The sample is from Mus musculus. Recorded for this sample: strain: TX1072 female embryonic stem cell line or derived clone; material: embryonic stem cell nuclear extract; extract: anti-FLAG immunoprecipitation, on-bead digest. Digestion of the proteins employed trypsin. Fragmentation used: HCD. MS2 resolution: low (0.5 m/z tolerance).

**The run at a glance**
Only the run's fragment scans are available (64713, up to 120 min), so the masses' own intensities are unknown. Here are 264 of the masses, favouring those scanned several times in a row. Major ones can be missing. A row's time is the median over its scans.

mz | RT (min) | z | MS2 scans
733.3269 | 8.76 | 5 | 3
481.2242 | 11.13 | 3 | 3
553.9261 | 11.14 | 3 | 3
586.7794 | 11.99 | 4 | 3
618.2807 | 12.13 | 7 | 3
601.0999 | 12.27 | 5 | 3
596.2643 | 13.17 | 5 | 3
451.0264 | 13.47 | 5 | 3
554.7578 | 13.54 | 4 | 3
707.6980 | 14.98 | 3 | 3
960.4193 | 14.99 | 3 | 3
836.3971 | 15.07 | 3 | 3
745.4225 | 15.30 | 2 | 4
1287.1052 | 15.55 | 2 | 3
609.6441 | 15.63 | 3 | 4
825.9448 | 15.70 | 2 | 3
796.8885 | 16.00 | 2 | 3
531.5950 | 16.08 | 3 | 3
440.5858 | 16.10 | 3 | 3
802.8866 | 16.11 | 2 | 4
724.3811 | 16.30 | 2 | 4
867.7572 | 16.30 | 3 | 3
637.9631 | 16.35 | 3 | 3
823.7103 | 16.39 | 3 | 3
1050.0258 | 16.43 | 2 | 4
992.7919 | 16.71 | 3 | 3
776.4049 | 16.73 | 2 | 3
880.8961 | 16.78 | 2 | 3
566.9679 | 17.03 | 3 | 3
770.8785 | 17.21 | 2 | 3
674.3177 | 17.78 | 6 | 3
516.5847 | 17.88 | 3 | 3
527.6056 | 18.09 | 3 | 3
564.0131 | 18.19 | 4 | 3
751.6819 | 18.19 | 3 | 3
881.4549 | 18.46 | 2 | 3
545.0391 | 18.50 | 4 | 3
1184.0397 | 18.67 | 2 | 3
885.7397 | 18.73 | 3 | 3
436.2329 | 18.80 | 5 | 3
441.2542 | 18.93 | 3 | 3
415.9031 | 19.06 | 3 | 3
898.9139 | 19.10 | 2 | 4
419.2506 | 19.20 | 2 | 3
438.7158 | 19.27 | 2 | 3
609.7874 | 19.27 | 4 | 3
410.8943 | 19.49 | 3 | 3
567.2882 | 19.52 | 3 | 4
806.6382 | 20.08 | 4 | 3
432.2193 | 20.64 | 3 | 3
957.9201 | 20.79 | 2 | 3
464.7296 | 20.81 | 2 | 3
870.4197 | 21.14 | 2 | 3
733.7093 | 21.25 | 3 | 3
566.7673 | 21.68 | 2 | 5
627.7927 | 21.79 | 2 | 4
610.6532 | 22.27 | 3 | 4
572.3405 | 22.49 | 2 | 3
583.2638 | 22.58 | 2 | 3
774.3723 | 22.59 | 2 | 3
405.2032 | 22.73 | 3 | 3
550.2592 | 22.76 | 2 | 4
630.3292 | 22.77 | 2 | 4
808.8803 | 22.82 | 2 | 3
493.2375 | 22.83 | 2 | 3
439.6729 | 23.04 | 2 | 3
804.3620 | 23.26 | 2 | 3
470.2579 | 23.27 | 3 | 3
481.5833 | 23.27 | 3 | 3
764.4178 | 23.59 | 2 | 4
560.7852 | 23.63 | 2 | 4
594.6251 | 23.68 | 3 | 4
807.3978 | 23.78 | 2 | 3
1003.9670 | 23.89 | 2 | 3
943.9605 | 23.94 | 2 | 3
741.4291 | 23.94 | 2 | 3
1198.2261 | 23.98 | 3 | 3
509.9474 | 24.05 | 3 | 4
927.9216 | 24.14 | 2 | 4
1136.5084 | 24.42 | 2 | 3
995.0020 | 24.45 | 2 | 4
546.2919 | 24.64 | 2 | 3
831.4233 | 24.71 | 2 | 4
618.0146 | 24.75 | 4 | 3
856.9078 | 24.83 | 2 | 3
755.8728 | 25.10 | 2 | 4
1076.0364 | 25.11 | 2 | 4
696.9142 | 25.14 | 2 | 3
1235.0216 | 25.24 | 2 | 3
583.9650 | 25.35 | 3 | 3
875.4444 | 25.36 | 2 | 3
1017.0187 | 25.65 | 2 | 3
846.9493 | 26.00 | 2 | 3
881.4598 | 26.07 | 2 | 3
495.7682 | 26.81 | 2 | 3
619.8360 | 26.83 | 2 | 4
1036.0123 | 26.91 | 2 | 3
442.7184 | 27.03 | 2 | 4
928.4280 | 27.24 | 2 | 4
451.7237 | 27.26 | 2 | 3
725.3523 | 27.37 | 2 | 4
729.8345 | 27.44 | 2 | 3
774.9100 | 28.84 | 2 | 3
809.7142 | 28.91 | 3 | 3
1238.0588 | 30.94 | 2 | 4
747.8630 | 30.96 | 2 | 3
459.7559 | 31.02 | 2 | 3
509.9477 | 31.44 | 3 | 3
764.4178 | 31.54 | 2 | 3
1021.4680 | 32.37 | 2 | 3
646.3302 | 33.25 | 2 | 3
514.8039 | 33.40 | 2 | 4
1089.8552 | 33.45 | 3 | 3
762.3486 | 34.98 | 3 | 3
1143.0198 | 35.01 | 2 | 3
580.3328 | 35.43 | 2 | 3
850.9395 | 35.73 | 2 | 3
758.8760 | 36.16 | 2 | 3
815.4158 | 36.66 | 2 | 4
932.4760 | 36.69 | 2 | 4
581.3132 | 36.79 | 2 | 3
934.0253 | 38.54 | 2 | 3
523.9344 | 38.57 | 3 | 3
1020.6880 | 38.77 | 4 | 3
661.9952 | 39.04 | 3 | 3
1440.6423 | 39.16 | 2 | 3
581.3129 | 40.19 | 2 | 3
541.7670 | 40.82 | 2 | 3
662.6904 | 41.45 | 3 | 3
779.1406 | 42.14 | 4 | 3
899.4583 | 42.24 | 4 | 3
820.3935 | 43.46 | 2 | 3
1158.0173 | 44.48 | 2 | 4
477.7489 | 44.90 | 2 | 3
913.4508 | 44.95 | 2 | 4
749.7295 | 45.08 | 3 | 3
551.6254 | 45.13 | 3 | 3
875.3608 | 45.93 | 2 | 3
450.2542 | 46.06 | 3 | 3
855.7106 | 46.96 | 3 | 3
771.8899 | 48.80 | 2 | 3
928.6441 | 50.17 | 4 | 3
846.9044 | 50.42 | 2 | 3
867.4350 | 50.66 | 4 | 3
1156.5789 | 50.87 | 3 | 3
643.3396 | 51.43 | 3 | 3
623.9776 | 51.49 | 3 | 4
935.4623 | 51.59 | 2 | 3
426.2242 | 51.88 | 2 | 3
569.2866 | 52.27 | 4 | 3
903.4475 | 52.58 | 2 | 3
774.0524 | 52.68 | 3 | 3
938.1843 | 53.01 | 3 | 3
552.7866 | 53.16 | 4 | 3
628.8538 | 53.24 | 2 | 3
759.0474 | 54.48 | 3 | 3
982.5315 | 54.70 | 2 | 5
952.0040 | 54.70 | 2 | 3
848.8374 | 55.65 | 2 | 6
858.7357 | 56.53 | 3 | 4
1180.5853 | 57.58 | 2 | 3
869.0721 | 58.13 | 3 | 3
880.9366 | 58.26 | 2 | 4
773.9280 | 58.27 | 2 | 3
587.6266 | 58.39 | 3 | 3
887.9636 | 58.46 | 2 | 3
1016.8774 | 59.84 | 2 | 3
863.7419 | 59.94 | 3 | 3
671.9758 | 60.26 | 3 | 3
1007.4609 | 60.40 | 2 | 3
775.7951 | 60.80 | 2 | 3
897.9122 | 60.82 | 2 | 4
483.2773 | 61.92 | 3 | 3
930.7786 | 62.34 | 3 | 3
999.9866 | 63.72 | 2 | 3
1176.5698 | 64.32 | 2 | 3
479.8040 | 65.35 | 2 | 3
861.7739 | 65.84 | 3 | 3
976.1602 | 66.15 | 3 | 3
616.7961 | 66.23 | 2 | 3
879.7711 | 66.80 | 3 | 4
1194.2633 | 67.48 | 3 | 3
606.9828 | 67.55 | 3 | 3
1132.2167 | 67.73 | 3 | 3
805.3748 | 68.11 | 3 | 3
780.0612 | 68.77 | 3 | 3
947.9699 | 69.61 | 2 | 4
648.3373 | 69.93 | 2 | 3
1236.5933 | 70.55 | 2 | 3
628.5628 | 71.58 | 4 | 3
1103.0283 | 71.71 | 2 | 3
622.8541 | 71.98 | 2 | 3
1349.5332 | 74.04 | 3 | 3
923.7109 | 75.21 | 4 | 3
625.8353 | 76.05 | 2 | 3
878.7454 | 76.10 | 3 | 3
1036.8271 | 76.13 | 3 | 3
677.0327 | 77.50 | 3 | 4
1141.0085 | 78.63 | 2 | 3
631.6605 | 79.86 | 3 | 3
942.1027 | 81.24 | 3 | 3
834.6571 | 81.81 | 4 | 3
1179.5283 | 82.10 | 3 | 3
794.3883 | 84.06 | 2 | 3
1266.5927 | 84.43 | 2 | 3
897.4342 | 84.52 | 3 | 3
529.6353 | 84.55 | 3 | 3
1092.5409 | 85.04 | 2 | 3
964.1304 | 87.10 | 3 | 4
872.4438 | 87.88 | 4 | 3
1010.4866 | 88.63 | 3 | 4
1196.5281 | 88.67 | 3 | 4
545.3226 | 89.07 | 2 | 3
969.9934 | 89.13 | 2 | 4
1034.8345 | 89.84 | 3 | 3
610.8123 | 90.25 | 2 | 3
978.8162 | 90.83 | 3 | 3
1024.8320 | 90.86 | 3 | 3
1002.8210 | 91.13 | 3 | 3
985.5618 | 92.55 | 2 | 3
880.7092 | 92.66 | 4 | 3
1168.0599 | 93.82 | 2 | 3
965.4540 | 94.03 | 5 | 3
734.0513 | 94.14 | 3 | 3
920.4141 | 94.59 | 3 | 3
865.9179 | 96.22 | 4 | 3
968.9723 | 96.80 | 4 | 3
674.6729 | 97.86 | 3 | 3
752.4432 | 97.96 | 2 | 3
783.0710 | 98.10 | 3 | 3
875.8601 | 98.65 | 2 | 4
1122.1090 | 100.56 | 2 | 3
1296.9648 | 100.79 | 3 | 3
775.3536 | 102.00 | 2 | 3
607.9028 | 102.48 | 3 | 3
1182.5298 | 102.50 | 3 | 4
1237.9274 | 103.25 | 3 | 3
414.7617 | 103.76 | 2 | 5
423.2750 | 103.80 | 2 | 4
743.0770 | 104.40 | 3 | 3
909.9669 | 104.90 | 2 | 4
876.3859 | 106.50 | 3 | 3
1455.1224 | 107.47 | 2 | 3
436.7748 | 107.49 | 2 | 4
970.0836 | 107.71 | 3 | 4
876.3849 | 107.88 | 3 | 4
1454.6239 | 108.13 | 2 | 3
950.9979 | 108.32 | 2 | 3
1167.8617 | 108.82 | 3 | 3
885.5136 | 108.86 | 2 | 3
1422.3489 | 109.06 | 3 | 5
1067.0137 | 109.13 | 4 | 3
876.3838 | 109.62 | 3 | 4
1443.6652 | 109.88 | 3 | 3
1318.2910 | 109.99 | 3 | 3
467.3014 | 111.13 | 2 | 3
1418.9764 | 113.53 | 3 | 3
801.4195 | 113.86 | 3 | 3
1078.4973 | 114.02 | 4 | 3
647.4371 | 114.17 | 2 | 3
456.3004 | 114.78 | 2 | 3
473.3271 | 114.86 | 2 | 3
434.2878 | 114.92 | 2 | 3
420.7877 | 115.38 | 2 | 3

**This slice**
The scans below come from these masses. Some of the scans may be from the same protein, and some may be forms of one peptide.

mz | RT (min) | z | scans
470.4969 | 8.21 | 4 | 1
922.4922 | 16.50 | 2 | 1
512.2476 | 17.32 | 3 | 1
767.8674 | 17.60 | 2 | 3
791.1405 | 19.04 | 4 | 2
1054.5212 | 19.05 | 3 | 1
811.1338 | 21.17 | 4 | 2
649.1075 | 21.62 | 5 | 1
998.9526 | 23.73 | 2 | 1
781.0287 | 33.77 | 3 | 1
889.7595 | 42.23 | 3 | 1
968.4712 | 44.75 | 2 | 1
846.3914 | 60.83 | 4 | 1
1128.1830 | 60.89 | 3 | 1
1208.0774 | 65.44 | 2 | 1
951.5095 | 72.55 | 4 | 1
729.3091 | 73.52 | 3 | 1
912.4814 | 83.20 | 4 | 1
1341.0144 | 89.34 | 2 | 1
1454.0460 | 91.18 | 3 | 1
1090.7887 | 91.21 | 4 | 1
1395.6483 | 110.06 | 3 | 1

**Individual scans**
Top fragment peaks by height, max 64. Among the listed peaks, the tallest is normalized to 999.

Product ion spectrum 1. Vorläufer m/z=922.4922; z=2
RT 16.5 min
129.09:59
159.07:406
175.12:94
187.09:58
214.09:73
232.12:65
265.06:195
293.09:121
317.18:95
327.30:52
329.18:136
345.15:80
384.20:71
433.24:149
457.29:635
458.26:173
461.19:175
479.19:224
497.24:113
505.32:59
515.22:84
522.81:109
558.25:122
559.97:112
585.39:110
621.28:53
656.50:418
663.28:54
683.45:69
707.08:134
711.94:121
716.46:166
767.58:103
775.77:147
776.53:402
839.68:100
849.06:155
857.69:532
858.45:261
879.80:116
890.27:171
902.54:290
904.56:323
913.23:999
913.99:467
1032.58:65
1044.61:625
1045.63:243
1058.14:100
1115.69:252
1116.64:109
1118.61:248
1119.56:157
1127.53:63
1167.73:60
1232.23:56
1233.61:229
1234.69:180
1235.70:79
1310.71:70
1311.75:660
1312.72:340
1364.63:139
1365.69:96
Identified fragments: 1044.61 is y10 | 522.81 is y10²⁺ | 1115.69 is y11 | 558.25 is y11²⁺ | 1311.75 is y13 | 656.50 is y13²⁺ | 707.08 is y14²⁺ | 232.12 is b3 | 345.15 is b4 | 214.09 is b3-H2O | 327.30 is b4-H2O | 515.22 is b6-H2O | 317.18 is a4 | 505.32 is a6 | 175.12 is b2 or y1 | 913.23 is parent-H2O²⁺ | 1045.63 is y10 isotope | 1116.64 is y11 isotope | 1312.72 is y13 isotope
First choice: SSGLSTPVAPSAGHLAHVR, 90%
Source protein: KN motif and ankyrin repeat domain-containing protein 2 (Kank2, Q8BX02)

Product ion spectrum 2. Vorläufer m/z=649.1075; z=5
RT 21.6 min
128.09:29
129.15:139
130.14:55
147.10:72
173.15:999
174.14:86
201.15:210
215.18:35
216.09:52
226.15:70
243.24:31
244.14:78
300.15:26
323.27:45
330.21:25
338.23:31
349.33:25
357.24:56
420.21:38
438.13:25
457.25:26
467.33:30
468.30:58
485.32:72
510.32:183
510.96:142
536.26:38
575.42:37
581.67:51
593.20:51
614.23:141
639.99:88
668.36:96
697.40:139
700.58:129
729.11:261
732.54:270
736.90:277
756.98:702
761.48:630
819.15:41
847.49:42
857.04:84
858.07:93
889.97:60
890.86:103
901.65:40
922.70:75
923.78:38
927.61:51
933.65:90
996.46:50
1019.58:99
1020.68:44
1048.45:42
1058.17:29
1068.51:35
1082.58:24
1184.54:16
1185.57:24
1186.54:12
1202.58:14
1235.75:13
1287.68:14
Identified fragments: 147.10 is y1 | 357.24 is y3 | 485.32 is y4 | 697.40 is y6 | 349.33 is y6²⁺ | 1019.58 is y9 | 510.32 is y9²⁺ | 756.98 is y13²⁺ | 614.23 is y16³⁺ | 890.86 is y23³⁺ | 933.65 is y24³⁺ | 201.15 is b2 | 330.21 is b3 | 1287.68 is b11 | 129.15 is y1-H2O | 467.33 is y4-H2O | 468.30 is y4-NH3 | 1058.17 is y19-H3PO4²⁺ | 1235.75 is y22-H3PO4²⁺ | 858.07 is y23-H3PO4³⁺ | 173.15 is a2 | 857.04 is y22³⁺ or b15-NH3²⁺ | 1020.68 is y9 isotope
First choice: SLENETLNKEEDCHSPTS(ph)KPPKPDQPLK, 40% or SLENETLNKEEDCHS(ph)PTSKPPKPDQPLK, 35% or SLENETLNKEEDCHSPT(ph)SKPPKPDQPLK, 10%
The doubt is over which residue is modified.
Source protein: Eukaryotic translation initiation factor 4B (Eif4b, Q8BGD9), if the peptide is right

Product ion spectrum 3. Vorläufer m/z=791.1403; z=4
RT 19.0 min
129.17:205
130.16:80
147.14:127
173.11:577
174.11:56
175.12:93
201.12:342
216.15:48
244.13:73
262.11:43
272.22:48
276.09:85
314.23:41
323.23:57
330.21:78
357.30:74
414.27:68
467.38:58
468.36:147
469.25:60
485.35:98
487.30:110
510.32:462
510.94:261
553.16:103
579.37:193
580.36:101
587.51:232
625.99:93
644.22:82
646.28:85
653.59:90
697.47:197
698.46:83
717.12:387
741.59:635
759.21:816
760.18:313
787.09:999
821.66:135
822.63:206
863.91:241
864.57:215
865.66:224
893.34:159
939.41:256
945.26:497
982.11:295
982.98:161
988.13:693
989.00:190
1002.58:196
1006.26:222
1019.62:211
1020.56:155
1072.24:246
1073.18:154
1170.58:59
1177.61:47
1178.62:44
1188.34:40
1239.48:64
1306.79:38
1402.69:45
Identified fragments: 147.14 is y1 | 357.30 is y3 | 485.35 is y4 | 697.47 is y6 | 1019.62 is y9 | 510.32 is y9²⁺ | 717.12 is y13²⁺ | 553.16 is y15³⁺ | 587.51 is y16³⁺ | 625.99 is y17³⁺ | 1188.34 is y21²⁺ | 863.91 is y23³⁺ | 945.26 is y25³⁺ | 988.13 is y26³⁺ | 201.12 is b2 | 330.21 is b3 | 644.22 is b11²⁺ | 1402.69 is b12 | 865.66 is b15²⁺ | 1072.24 is b19²⁺ | 893.34 is b24³⁺ | 129.17 is y1-H2O | 467.38 is y4-H2O | 468.36 is y4-NH3 | 173.11 is a2 | 646.28 is a6 | 1002.58 is y18²⁺ or y9-NH3 | 469.25 is y4-NH3 isotope | 698.46 is y6 isotope | 1020.56 is y9 isotope
First choice: SLENETLNKEEDCHSPTSKPPKPDQPLK, 99%
Source protein: Eukaryotic translation initiation factor 4B (Eif4b, Q8BGD9)

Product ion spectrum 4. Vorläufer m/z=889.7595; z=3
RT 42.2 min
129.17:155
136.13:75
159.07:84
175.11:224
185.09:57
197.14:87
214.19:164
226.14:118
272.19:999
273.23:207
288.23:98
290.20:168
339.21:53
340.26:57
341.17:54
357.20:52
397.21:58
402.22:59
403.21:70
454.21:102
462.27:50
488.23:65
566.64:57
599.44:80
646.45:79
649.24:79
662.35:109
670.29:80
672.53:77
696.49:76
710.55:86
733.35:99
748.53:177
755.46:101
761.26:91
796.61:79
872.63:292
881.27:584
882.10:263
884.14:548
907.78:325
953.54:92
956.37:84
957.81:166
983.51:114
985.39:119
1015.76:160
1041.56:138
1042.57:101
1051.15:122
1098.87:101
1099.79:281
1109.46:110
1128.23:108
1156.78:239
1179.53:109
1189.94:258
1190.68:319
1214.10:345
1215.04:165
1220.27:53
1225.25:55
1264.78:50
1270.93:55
Identified fragments: 175.11 is y1 | 272.19 is y2 | 1098.87 is y20²⁺ | 1041.56 is b19²⁺ | 357.20 is a3 | 454.21 is b4-H2O or b13³⁺ | 884.14 is parent-H2O³⁺
First choice: QQQSSGRGHQGAHHEQGRDSARPR, 70% or QLDGGPADESGPRPVQYVESTPDPR, 5%
More than one peptide fits the precursor and some of the fragments.
Source protein: Filaggrin (Q7M070), if the peptide is right

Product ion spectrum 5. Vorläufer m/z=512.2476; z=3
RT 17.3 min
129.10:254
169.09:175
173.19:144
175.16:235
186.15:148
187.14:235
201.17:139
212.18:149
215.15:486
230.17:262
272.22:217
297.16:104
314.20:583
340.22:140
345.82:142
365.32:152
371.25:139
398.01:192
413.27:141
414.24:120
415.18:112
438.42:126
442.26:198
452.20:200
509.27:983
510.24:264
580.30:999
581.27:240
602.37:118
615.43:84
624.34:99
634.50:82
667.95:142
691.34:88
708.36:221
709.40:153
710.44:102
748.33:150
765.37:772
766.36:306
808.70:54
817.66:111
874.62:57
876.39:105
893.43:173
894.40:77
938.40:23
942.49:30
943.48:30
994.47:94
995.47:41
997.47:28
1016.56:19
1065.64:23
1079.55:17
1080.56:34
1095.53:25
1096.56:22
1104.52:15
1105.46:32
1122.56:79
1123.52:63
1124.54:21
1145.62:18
Identified fragments: 175.16 is y1 | 365.32 is y3 | 452.20 is y4 | 509.27 is y5 | 580.30 is y6 | 708.36 is y7 | 765.37 is y8 | 893.43 is y9 | 994.47 is y10 | 1122.56 is y12 | 215.15 is b2 | 314.20 is b3 | 413.27 is b4 | 691.34 is y7-NH3 | 748.33 is y8-NH3 | 876.39 is y9-NH3 | 438.42 is y9-H2O²⁺ | 1104.52 is y12-H2O | 1105.46 is y12-NH3 | 602.37 is y13-H2O²⁺ | 624.34 is b7-H2O | 187.14 is a2 | 442.26 is a5 | 510.24 is y5 isotope | 581.27 is y6 isotope | 766.36 is y8 isotope | 894.40 is y9 isotope | 995.47 is y10 isotope | 1123.52 is y12 isotope
First choice: VDVVGATQGQAGSCSR, 99%
Source protein: Eukaryotic translation initiation factor 4B (Eif4b, Q8BGD9)

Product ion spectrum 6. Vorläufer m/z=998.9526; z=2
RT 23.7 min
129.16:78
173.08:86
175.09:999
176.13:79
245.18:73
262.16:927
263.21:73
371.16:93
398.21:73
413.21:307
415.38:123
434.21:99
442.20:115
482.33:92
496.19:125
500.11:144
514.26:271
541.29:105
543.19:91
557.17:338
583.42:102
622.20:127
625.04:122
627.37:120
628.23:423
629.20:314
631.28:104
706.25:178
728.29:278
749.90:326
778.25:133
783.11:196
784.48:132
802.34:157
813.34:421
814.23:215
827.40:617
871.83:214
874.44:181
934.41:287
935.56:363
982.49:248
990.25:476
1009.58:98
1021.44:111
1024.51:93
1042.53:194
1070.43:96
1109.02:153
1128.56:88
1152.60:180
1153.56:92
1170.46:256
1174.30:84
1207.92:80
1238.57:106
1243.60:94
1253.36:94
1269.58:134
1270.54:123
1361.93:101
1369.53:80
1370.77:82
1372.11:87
Against scan 5, the neutral mass is about 462.17 Da heavier. Recurring here: that scan's y1. Shifted by that mass: that scan's y6 to 1042.53 (y10 here), y7 to 1170.46 (y12 here).
Identified fragments: 175.09 is y1 | 262.16 is y2 | 413.21 is y3 | 500.11 is y4 | 557.17 is y5 | 628.23 is y6 | 813.34 is y8 | 1042.53 is y10 | 1170.46 is y12 | 1269.58 is y13 | 173.08 is b2 | 514.26 is b5 | 728.29 is b7 | 827.40 is b8 | 1369.53 is b14 | 245.18 is y2-NH3 | 398.21 is b4-NH3 | 496.19 is b5-H2O | 990.25 is parent-H2O²⁺ | 814.23 is y8 isotope | 1270.54 is y13 isotope
First choice: DGNKVDVVGATQGQAGSC(triox)SR, 90%
Source protein: Eukaryotic translation initiation factor 4B (Eif4b, Q8BGD9)

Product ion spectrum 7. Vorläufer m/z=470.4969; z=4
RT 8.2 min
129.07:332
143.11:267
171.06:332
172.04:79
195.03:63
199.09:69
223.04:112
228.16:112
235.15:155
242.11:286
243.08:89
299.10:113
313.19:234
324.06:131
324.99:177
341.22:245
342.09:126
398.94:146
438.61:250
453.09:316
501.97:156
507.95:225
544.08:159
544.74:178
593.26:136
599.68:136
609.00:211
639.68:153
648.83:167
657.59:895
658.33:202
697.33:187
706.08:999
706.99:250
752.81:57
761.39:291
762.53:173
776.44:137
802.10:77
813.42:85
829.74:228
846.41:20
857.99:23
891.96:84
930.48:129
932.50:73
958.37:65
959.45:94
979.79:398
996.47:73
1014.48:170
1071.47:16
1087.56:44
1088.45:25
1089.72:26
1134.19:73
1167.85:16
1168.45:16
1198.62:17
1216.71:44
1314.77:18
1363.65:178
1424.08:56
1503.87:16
Identified fragments: 958.37 is y9 | 1087.56 is y10 | 544.74 is y10²⁺ | 1216.71 is y11 | 609.00 is y11²⁺ | 657.59 is y12²⁺ | 438.61 is y12³⁺ | 706.08 is y13²⁺ | 171.06 is b2 | 242.11 is b3 | 341.22 is b4 | 235.15 is b5²⁺ | 129.07 is y1-H2O | 857.99 is b17-H2O²⁺ | 143.11 is a2 | 313.19 is a4 | 697.33 is y13-NH3²⁺ or y13-H2O²⁺ | 1088.45 is y10 isotope
First choice: VAAVQPPEEGPSRKDGNK, 90%
Source protein: Eukaryotic translation initiation factor 4B (Eif4b, Q8BGD9)

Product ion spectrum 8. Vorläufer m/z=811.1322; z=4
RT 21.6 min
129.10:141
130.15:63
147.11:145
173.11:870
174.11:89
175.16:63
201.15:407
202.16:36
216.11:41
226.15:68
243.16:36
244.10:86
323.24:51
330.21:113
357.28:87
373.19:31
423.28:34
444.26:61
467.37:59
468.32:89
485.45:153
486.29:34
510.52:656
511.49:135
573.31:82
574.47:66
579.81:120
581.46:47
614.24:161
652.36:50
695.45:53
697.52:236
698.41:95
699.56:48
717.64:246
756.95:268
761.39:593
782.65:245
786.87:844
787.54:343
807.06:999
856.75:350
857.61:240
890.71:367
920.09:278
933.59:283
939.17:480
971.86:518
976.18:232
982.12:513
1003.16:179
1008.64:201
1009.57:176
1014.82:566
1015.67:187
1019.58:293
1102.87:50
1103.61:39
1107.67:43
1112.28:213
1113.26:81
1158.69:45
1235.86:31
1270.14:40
Identified fragments: 147.11 is y1 | 357.28 is y3 | 485.45 is y4 | 697.52 is y6 | 1019.58 is y9 | 510.52 is y9²⁺ | 756.95 is y13²⁺ | 614.24 is y16³⁺ | 695.45 is y18³⁺ | 890.71 is y23³⁺ | 933.59 is y24³⁺ | 971.86 is y25³⁺ | 1014.82 is y26³⁺ | 201.15 is b2 | 330.21 is b3 | 444.26 is b4 | 573.31 is b5 | 787.54 is b7 | 1158.69 is b10 | 1112.28 is b19²⁺ | 920.09 is b24³⁺ | 129.10 is y1-H2O | 467.37 is y4-H2O | 468.32 is y4-NH3 | 1235.86 is y22-H3PO4²⁺ | 939.17 is y25-H3PO4³⁺ | 982.12 is y26-H3PO4³⁺ | 173.11 is a2 | 579.81 is b10²⁺ or y15³⁺ | 786.87 is parent-H3PO4⁴⁺ | 807.06 is parent-H2O⁴⁺ | 486.29 is y4 isotope | 698.41 is y6 isotope
First choice: SLENETLNKEEDCHSPTS(ph)KPPKPDQPLK, 45% or SLENETLNKEEDCHS(ph)PTSKPPKPDQPLK, 30% or SLENETLNKEEDCHSPT(ph)SKPPKPDQPLK, 20%
The doubt is over which residue is modified.
Source protein: Eukaryotic translation initiation factor 4B (Eif4b, Q8BGD9)

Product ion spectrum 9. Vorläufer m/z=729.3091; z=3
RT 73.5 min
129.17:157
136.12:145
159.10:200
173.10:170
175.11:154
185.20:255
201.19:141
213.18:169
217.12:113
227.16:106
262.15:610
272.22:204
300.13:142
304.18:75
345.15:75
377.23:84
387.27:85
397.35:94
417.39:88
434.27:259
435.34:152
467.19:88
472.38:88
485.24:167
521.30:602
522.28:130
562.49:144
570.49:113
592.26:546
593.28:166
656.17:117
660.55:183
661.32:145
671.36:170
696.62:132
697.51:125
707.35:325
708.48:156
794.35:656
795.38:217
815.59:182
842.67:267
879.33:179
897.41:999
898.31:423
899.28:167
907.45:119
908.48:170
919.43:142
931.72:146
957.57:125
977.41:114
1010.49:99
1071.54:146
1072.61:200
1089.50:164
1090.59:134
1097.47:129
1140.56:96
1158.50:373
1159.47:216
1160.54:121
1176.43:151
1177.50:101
Identified fragments: 175.11 is y1 | 262.15 is y2 | 377.23 is y3 | 434.27 is y4 | 521.30 is y5 | 592.26 is y6 | 707.35 is y7 | 794.35 is y8 | 897.41 is y9 | 1010.49 is y10 | 1097.47 is y11 | 485.24 is b5 | 671.36 is b6 | 1089.50 is b10 | 345.15 is y7-H2O²⁺ | 879.33 is y9-H2O | 1071.54 is b10-H2O | 1158.50 is b11-H2O | 159.10 is immonium W | 522.28 is y5 isotope | 593.28 is y6 isotope | 708.48 is y7 isotope | 795.38 is y8 isotope | 898.31 is y9 isotope | 1090.59 is b10 isotope | 1159.47 is b11-H2O isotope
First choice: GPGSWWTSTESLCSDASGDSR, 99%
Source protein: KN motif and ankyrin repeat domain-containing protein 2 (Kank2, Q8BX02)

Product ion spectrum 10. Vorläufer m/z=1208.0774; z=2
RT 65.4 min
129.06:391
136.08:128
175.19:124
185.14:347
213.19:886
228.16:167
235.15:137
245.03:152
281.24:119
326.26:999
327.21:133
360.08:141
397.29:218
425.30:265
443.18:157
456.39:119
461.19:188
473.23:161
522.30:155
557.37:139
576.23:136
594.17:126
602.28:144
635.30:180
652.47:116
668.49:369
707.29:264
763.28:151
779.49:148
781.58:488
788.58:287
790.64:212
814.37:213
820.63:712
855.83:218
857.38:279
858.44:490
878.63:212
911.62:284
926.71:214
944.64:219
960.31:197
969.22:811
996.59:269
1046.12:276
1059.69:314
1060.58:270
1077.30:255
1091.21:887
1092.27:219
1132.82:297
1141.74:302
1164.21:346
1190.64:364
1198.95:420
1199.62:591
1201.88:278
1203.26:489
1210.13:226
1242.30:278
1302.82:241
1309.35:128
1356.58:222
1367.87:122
Identified fragments: 235.15 is y2 | 594.17 is y5 | 707.29 is y6 | 1356.58 is y11 | 213.19 is b2 | 326.26 is b3 | 425.30 is b4 | 668.49 is b6 | 781.58 is b7 | 944.64 is b8 | 1059.69 is b9 | 1302.82 is b11 | 790.64 is b13²⁺ | 911.62 is b15²⁺ | 969.22 is b16²⁺ | 1091.21 is b18²⁺ | 1141.74 is b19²⁺ | 461.19 is y4-H2O | 576.23 is y5-H2O | 926.71 is b8-H2O | 185.14 is a2 | 397.29 is a4 | 1198.95 is parent-H2O²⁺ | 136.08 is immonium Y
First choice: VLLVKDIYDKDNYELDEDTD, 99%
Source protein: Zinc finger MYM-type protein 2 (Zmym2, Q9CU65)

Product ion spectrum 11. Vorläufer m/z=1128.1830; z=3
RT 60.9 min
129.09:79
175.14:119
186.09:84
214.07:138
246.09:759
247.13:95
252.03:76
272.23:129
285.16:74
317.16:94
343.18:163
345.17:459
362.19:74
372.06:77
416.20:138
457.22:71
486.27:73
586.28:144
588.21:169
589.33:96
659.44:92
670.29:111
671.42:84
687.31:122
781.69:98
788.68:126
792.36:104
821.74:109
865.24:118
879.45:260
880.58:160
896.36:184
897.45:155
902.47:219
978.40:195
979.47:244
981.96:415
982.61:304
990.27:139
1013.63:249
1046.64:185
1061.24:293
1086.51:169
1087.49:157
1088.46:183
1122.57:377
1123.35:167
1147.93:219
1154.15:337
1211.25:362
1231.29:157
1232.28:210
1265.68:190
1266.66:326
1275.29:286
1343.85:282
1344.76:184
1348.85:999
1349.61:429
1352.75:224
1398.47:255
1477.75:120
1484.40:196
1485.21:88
Identified fragments: 175.14 is y1 | 272.23 is y2 | 792.36 is y7 | 879.45 is y8 | 1265.68 is y11 | 1477.75 is y13 | 865.24 is y15²⁺ | 981.96 is y17²⁺ | 1061.24 is y19²⁺ | 1154.15 is y21²⁺ | 1211.25 is y22²⁺ | 1275.29 is y23²⁺ | 1348.85 is y24²⁺ | 1398.47 is y25²⁺ | 1484.40 is y27²⁺ | 1013.63 is y28³⁺ | 1046.64 is y29³⁺ | 246.09 is b2 | 345.17 is b3 | 416.20 is b4 | 588.21 is b6 | 687.31 is b7 | 896.36 is b17²⁺ | 670.29 is b7-NH3 | 317.16 is a3 | 1122.57 is parent-H2O³⁺ | 880.58 is y8 isotope
First choice: MNVAGDVFQNGESAPHHNPDSWISQSASFPR, 99%
Source protein: Zinc finger MYM-type protein 2 (Zmym2, Q9CU65)

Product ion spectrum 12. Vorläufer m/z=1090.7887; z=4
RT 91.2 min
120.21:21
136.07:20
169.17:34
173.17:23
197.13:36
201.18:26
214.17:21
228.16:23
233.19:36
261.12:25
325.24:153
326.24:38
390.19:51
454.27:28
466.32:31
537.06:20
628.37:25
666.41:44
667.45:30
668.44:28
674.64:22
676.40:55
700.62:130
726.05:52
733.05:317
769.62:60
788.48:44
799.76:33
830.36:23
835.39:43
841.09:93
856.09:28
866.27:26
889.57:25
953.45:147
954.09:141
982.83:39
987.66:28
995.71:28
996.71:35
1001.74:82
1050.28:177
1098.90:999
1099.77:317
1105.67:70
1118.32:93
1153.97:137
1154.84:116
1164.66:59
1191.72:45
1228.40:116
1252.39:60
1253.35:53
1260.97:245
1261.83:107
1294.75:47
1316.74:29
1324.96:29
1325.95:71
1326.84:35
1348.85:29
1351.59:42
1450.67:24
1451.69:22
Identified fragments: 1164.66 is y10 | 953.45 is y18²⁺ | 1001.74 is y19²⁺ | 1050.28 is y20²⁺ | 700.62 is y20³⁺ | 1098.90 is y21²⁺ | 733.05 is y21³⁺ | 1260.97 is y24²⁺ | 841.09 is y24³⁺ | 390.19 is b3 | 1252.39 is b11 | 1351.59 is b12 | 1450.67 is b13 | 1228.40 is b22²⁺ | 1153.97 is y22-H2O²⁺ or y22-NH3²⁺ | 1253.35 is b11 isotope | 1451.69 is b13 isotope
First choice: FQNSSVEDDDDVVFIEPVQPPPSSAPLVADQRPITFTSSK as its M+1 isotope, 80%
Source protein: Zinc finger MYM-type protein 2 (Zmym2, Q9CU65), if the peptide is right

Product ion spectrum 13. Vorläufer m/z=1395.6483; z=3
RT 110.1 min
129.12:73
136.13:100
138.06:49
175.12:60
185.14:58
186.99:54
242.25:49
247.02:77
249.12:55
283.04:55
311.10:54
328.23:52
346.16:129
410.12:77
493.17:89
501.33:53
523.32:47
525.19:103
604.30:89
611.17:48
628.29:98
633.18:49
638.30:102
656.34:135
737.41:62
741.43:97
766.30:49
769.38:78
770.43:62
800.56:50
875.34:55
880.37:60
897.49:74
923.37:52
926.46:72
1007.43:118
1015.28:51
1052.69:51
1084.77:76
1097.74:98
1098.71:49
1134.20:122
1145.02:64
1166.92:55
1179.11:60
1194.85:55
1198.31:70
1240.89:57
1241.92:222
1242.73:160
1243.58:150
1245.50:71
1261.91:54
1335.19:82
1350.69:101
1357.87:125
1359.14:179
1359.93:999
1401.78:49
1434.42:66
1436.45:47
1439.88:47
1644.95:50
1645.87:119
Identified fragments: 175.12 is y1 | 1245.50 is y10 | 737.41 is y12²⁺ | 1007.43 is y17²⁺ | 1198.31 is y20²⁺ | 1241.92 is y21²⁺ | 247.02 is b2 | 346.16 is b3 | 493.17 is b4 | 656.34 is b5 | 769.38 is b6 | 897.49 is b7 | 501.33 is y4-NH3 | 328.23 is b3-H2O | 638.30 is b5-H2O | 880.37 is b7-NH3 | 628.29 is a5 | 741.43 is a6 | 136.13 is immonium Y
First choice: MDVFYLQPECSSSTDSPVWYTSTSLDRNTLENMLVR, 90%
Source protein: Zinc finger MYM-type protein 2 (Zmym2, Q9CU65)

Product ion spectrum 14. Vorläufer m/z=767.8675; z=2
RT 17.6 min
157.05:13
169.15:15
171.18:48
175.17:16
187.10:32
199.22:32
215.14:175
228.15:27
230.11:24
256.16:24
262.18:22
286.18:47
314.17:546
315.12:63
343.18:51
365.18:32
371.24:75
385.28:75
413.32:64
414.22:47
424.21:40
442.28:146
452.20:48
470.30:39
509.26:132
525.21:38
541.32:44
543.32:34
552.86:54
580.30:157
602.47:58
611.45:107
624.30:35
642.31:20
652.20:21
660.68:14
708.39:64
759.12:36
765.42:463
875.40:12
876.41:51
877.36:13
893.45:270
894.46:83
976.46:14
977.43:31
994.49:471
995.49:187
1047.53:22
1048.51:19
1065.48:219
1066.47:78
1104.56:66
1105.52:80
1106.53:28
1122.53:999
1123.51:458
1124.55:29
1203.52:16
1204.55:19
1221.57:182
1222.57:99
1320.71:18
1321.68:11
Same neutral mass as scan 5, at another charge and at about the same time. Recurring here: that scan's y3, y5, y6, y7, y8, y9, y10 and y12.
Identified fragments: 175.17 is y1 | 262.18 is y2 | 365.18 is y3 | 509.26 is y5 | 580.30 is y6 | 708.39 is y7 | 765.42 is y8 | 893.45 is y9 | 994.49 is y10 | 1065.48 is y11 | 1122.53 is y12 | 1221.57 is y13 | 611.45 is y13²⁺ | 215.14 is b2 | 314.17 is b3 | 413.32 is b4 | 470.30 is b5 | 541.32 is b6 | 875.40 is y9-H2O | 876.41 is y9-NH3 | 976.46 is y10-H2O | 977.43 is y10-NH3 | 1047.53 is y11-H2O | 1104.56 is y12-H2O | 1105.52 is y12-NH3 | 1204.55 is y13-NH3 | 624.30 is b7-H2O | 187.10 is a2 | 286.18 is a3 | 385.28 is a4 | 442.28 is a5 | 759.12 is parent-H2O²⁺ | 877.36 is y9-NH3 isotope | 894.46 is y9 isotope | 995.49 is y10 isotope | 1106.53 is y12-NH3 isotope | 1123.51 is y12 isotope | 1222.57 is y13 isotope
First choice: VDVVGATQGQAGSCSR, 99%
Source protein: Eukaryotic translation initiation factor 4B (Eif4b, Q8BGD9)

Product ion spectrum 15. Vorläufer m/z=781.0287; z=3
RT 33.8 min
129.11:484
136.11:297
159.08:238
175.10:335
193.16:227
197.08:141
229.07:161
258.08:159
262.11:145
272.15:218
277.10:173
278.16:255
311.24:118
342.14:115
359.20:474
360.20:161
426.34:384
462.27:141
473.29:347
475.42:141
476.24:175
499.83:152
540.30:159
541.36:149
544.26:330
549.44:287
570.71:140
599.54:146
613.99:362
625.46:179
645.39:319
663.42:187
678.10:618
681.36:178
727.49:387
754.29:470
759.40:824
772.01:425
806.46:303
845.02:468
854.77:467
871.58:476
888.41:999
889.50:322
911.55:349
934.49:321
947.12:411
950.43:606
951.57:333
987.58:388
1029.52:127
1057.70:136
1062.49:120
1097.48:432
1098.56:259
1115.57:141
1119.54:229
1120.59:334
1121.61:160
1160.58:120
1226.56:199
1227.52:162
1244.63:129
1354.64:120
Identified fragments: 175.10 is y1 | 262.11 is y2 | 359.20 is y3 | 473.29 is y4 | 544.26 is y5 | 645.39 is y6 | 759.40 is y7 | 888.41 is y8 | 987.58 is y9 | 1115.57 is y10 | 1244.63 is y11 | 754.29 is b6 | 426.34 is b7²⁺ | 950.43 is b8 | 1097.48 is b9 | 1226.56 is b10 | 613.99 is b10²⁺ | 1354.64 is b11 | 678.10 is b11²⁺ | 727.49 is b12²⁺ | 342.14 is y3-NH3 | 1029.52 is y18-H2O²⁺ | 549.44 is b9²⁺ or y10-H2O²⁺ | 360.20 is y3 isotope | 889.50 is y8 isotope | 951.57 is b8 isotope | 1098.56 is b9 isotope | 1227.52 is b10 isotope
First choice: KHEDDEPVFEQVENTANPSR, 99%
Source protein: Zinc finger MYM-type protein 2 (Zmym2, Q9CU65)

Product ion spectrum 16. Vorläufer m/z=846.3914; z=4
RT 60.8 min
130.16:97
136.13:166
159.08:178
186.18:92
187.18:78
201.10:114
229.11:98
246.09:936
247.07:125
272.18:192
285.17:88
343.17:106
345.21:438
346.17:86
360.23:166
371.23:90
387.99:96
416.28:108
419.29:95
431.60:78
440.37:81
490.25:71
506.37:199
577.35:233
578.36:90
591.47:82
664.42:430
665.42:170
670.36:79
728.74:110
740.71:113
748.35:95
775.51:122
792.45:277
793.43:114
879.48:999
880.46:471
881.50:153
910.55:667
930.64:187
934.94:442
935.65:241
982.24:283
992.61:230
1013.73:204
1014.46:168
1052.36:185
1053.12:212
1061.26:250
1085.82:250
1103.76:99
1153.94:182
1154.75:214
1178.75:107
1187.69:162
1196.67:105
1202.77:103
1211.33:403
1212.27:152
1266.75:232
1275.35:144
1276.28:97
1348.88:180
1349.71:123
The same neutral mass as scan 11, in a different charge state and at about the same time. Shared peaks include scan 11's y8, y17²⁺, y19²⁺, y21²⁺, y22²⁺, y23²⁺, y24²⁺ and y28³⁺.
Identified fragments: 272.18 is y2 | 419.29 is y3 | 506.37 is y4 | 577.35 is y5 | 664.42 is y6 | 792.45 is y7 | 879.48 is y8 | 440.37 is y8²⁺ | 992.61 is y9 | 1178.75 is y10 | 982.24 is y17²⁺ | 1061.26 is y19²⁺ | 1153.94 is y21²⁺ | 1211.33 is y22²⁺ | 1275.35 is y23²⁺ | 1348.88 is y24²⁺ | 1013.73 is y28³⁺ | 246.09 is b2 | 345.21 is b3 | 416.28 is b4 | 229.11 is b2-NH3 | 670.36 is b7-NH3 | 159.08 is immonium W | 578.36 is y5 isotope | 665.42 is y6 isotope | 793.43 is y7 isotope | 880.46 is y8 isotope
First choice: MNVAGDVFQNGESAPHHNPDSWISQSASFPR, 99%
Source protein: Zinc finger MYM-type protein 2 (Zmym2, Q9CU65)

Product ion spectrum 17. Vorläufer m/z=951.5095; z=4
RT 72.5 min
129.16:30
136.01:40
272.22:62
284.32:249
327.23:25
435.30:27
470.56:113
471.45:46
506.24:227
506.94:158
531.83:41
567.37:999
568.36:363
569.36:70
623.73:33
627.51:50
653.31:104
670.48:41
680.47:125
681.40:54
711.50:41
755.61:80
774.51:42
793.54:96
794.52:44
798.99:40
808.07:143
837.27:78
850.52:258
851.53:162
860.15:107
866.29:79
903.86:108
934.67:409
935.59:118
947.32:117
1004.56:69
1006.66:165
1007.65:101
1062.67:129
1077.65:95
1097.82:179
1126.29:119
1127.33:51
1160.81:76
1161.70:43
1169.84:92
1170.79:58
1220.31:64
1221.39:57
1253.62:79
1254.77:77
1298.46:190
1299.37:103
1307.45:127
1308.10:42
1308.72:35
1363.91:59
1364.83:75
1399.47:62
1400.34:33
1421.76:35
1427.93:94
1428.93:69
Identified fragments: 272.22 is y2 | 567.37 is y5 | 284.32 is y5²⁺ | 680.47 is y6 | 793.54 is y7 | 850.52 is y8 | 1006.66 is y10 | 1077.65 is y11 | 1364.83 is y14 | 435.30 is b7²⁺ | 506.24 is b9²⁺ | 755.61 is b15²⁺ | 934.67 is b19²⁺ | 1097.82 is b23²⁺ | 1126.29 is b24²⁺ | 1169.84 is b25²⁺ | 1220.31 is b26²⁺ | 1307.45 is b28²⁺ | 1363.91 is b29²⁺ | 1399.47 is b30²⁺ | 1427.93 is b31²⁺ | 653.31 is b5-NH3 | 1160.81 is b25-H2O²⁺ | 1298.46 is b28-H2O²⁺ | 129.16 is a1 | 947.32 is parent-H2O⁴⁺ | 568.36 is y5 isotope | 681.40 is y6 isotope | 794.52 is y7 isotope | 1007.65 is y10 isotope
First choice: RRLEDQAAAPSSGGLGSLTPSAAGSTSSLAGVGLLPPTPR, 90%
Source protein: KN motif and ankyrin repeat domain-containing protein 2 (Kank2, Q8BX02)

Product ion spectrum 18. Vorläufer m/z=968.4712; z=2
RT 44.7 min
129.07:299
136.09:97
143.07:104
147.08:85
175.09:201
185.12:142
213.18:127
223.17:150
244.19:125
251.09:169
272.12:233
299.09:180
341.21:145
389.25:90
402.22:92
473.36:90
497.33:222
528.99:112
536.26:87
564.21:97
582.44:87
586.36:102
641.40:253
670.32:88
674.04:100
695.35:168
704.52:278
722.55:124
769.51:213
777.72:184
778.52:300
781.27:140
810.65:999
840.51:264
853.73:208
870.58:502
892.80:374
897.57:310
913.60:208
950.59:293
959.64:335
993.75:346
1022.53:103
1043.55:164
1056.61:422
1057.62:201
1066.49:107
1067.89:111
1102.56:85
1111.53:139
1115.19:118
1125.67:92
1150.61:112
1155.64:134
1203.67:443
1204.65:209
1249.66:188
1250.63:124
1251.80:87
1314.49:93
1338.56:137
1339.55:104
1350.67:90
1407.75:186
Identified fragments: 175.09 is y1 | 272.12 is y2 | 497.33 is y4 | 641.40 is y6 | 769.51 is y7 | 870.58 is y8 | 1056.61 is y9 | 528.99 is y9²⁺ | 1203.67 is y10 | 1350.67 is y11 | 1407.75 is y12 | 704.52 is y12²⁺ | 810.65 is y14²⁺ | 897.57 is y16²⁺ | 143.07 is b2 | 586.36 is b7 | 1066.49 is b10 | 299.09 is b4-H2O | 959.64 is parent-H2O²⁺ | 1057.62 is y9 isotope | 1204.65 is y10 isotope
First choice: AASSPDGFFWTQGSPKPR, 99%
Source protein: Inactive tyrosine-protein kinase PRAG1 (Prag1, Q571I4)

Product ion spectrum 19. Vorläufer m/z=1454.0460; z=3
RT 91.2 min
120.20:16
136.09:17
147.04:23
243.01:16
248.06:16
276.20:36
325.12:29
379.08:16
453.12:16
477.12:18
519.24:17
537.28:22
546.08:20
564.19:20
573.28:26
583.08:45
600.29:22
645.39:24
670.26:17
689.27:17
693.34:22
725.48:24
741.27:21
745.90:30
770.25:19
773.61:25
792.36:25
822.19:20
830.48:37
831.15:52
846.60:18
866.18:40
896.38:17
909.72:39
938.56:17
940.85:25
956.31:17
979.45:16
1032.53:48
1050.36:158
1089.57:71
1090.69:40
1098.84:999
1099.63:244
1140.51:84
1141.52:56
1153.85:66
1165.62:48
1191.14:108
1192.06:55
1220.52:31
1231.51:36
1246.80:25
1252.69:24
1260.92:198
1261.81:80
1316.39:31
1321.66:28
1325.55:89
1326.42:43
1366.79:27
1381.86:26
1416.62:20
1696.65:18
Identified fragments: 147.04 is y1 | 583.08 is y10²⁺ | 725.48 is y13²⁺ | 830.48 is y15²⁺ | 866.18 is y16²⁺ | 909.72 is y17²⁺ | 1050.36 is y20²⁺ | 1098.84 is y21²⁺ | 1260.92 is y24²⁺ | 1325.55 is y25²⁺ | 1381.86 is y26²⁺ | 276.20 is b2 | 564.19 is b5 | 792.36 is b7 | 1089.57 is y21-H2O²⁺ | 1316.39 is y25-H2O²⁺ | 645.39 is b6-H2O
First choice: FQNSSVEDDDDVVFIEPVQPPPSSAPLVADQRPITFTSSK as its M+1 isotope, 15% or FQNSSVEDDDDVVFIEPVQPPPSSAPLVADQ(deam)RPITFTSSK, 15% or FQNSSVEDDDDVVFIEPVQ(deam)PPPSSAPLVADQRPITFTSSK, 5%
Source protein: Zinc finger MYM-type protein 2 (Zmym2, Q9CU65), if the peptide is right

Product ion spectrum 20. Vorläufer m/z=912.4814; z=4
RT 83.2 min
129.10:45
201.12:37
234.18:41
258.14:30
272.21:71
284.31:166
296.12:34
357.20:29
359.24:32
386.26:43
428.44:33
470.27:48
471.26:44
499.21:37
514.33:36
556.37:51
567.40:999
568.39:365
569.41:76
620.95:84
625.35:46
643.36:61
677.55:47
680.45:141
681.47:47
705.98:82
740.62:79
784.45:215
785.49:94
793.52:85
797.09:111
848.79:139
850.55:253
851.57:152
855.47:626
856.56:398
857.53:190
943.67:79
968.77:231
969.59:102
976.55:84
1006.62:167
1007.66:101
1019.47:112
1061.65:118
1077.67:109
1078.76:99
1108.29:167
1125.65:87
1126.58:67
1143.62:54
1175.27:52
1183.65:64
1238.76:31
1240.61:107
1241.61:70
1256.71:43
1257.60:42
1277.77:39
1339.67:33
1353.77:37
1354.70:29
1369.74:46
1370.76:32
Compared with scan 17, this peptide measures about 156.11 Da lighter. Shared peaks include scan 17's y2, y5, y5²⁺, y6, y7, y8, y10 and y11. Shifted by that mass, divided by the ion's charge: that scan's b7²⁺ to 357.20 (b6²⁺ here), b9²⁺ to 428.44 (b8²⁺ here), b15²⁺ to 677.55 (b14²⁺ here).
Identified fragments: 272.21 is y2 | 470.27 is y4 | 567.40 is y5 | 284.31 is y5²⁺ | 680.45 is y6 | 793.52 is y7 | 850.55 is y8 | 1006.62 is y10 | 1077.67 is y11 | 1277.77 is y13 | 968.77 is y21²⁺ | 514.33 is b4 | 357.20 is b6²⁺ | 784.45 is b7 | 855.47 is b8 | 428.44 is b8²⁺ | 1126.58 is b11 | 1183.65 is b12 | 1240.61 is b13 | 620.95 is b13²⁺ | 1353.77 is b14 | 677.55 is b14²⁺ | 705.98 is b15²⁺ | 625.35 is b5-NH3 | 129.10 is a1 | 1019.47 is b22²⁺ or y22²⁺ | 568.39 is y5 isotope | 681.47 is y6 isotope | 785.49 is b7 isotope | 851.57 is y8 isotope | 856.56 is b8 isotope | 1007.66 is y10 isotope | 1241.61 is b13 isotope | 1354.70 is b14 isotope
First choice: RLEDQAAAPSSGGLGSLTPSAAGSTSSLAGVGLLPPTPR, 99%
Source protein: KN motif and ankyrin repeat domain-containing protein 2 (Kank2, Q8BX02)

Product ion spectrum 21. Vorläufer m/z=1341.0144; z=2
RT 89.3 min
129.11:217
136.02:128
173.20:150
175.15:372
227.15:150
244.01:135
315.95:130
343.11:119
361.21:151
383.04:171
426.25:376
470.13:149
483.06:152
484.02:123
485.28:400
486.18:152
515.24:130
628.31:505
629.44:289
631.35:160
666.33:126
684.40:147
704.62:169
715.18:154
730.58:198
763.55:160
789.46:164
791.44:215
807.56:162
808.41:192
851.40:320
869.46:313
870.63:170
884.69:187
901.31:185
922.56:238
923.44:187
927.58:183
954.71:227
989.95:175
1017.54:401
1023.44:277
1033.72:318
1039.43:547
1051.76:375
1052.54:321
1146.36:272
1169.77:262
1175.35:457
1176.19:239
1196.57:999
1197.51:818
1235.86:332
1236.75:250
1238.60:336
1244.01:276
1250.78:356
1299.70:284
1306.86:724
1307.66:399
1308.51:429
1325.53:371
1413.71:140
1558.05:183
Identified fragments: -
First choice: no confident match

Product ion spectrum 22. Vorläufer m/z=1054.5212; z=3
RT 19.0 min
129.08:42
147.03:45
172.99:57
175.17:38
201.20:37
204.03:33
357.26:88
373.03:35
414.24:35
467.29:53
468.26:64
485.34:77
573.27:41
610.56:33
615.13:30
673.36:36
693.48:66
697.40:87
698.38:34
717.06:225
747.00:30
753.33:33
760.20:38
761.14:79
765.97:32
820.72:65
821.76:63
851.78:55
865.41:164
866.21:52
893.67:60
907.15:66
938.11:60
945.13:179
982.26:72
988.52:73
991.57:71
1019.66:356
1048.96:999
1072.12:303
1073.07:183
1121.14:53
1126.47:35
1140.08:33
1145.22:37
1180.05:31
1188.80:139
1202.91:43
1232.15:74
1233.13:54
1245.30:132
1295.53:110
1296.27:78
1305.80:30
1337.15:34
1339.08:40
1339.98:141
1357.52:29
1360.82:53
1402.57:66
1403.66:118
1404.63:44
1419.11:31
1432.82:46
Same neutral mass as scan 3, in a different charge state and at about the same time. Shared peaks include that scan's b19²⁺, y1, y3, y4, y6, y9, y13²⁺ and y25³⁺.
Identified fragments: 147.03 is y1 | 357.26 is y3 | 485.34 is y4 | 697.40 is y6 | 1019.66 is y9 | 1432.82 is y13 | 717.06 is y13²⁺ | 938.11 is y17²⁺ | 1295.53 is y23²⁺ | 945.13 is y25³⁺ | 201.20 is b2 | 573.27 is b5 | 1402.57 is b12 | 753.33 is b13²⁺ | 865.41 is b15²⁺ | 1072.12 is b19²⁺ | 1339.08 is b24²⁺ | 129.08 is y1-H2O | 467.29 is y4-H2O | 468.26 is y4-NH3 | 1048.96 is parent-H2O³⁺ | 698.38 is y6 isotope
First choice: SLENETLNKEEDCHSPTSKPPKPDQPLK, 90%
Source protein: Eukaryotic translation initiation factor 4B (Eif4b, Q8BGD9)

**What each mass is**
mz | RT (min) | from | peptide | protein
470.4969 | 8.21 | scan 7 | VAAVQPPEEGPSRKDGNK | Eif4b
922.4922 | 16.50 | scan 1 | SSGLSTPVAPSAGHLAHVR | Kank2
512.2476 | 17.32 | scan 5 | VDVVGATQGQAGSCSR | Eif4b
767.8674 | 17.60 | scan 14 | VDVVGATQGQAGSCSR | Eif4b
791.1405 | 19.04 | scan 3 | SLENETLNKEEDCHSPTSKPPKPDQPLK | Eif4b
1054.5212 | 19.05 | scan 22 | SLENETLNKEEDCHSPTSKPPKPDQPLK | Eif4b
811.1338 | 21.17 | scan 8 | SLENETLNKEEDCHSPTS(ph)KPPKPDQPLK (site uncertain) | Eif4b
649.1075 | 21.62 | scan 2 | SLENETLNKEEDCHSPTS(ph)KPPKPDQPLK (only a guess) | Eif4b, if the peptide is right
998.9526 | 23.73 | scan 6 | DGNKVDVVGATQGQAGSC(triox)SR | Eif4b
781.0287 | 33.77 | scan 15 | KHEDDEPVFEQVENTANPSR | Zmym2
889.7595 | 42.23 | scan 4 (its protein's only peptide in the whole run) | QQQSSGRGHQGAHHEQGRDSARPR (uncertain) | Filaggrin (Q7M070), if the peptide is right (rests on one peptide)
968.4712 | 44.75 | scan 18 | AASSPDGFFWTQGSPKPR | Prag1
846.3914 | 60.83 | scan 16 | MNVAGDVFQNGESAPHHNPDSWISQSASFPR | Zmym2
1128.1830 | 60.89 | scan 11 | MNVAGDVFQNGESAPHHNPDSWISQSASFPR | Zmym2
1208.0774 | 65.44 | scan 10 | VLLVKDIYDKDNYELDEDTD | Zmym2
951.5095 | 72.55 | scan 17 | RRLEDQAAAPSSGGLGSLTPSAAGSTSSLAGVGLLPPTPR | Kank2
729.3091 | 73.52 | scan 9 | GPGSWWTSTESLCSDASGDSR | Kank2
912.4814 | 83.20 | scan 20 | RLEDQAAAPSSGGLGSLTPSAAGSTSSLAGVGLLPPTPR | Kank2
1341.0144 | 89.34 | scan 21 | no label | -
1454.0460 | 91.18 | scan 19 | FQNSSVEDDDDVVFIEPVQPPPSSAPLVADQRPITFTSSK as its M+1 isotope (only a guess) | Zmym2, if the peptide is right
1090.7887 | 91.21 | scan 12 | FQNSSVEDDDDVVFIEPVQPPPSSAPLVADQRPITFTSSK as its M+1 isotope (uncertain) | Zmym2, if the peptide is right
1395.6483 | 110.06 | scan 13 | MDVFYLQPECSSSTDSPVWYTSTSLDRNTLENMLVR | Zmym2

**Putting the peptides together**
- Scans 1, 9, 17 and 20: 4 peptides of KN motif and ankyrin repeat domain-containing protein 2 (Kank2, Q8BX02). These scans cover residues 76-96 and 133-191 of its 843 residues.
- Scans 3, 5, 6, 7, 8, 14 and 22: 4 peptides of Eukaryotic translation initiation factor 4B (Eif4b, Q8BGD9). These scans cover residues 445-472 and 512-545 of its 611 residues. Scan 2 may belong here too.
- Scans 10, 11, 13, 15 and 16: 4 peptides of Zinc finger MYM-type protein 2 (Zmym2, Q9CU65). These scans cover residues 264-294, 1281-1300 and 1321-1376 of its 1376 residues. Scans 12 and 19 may belong here too.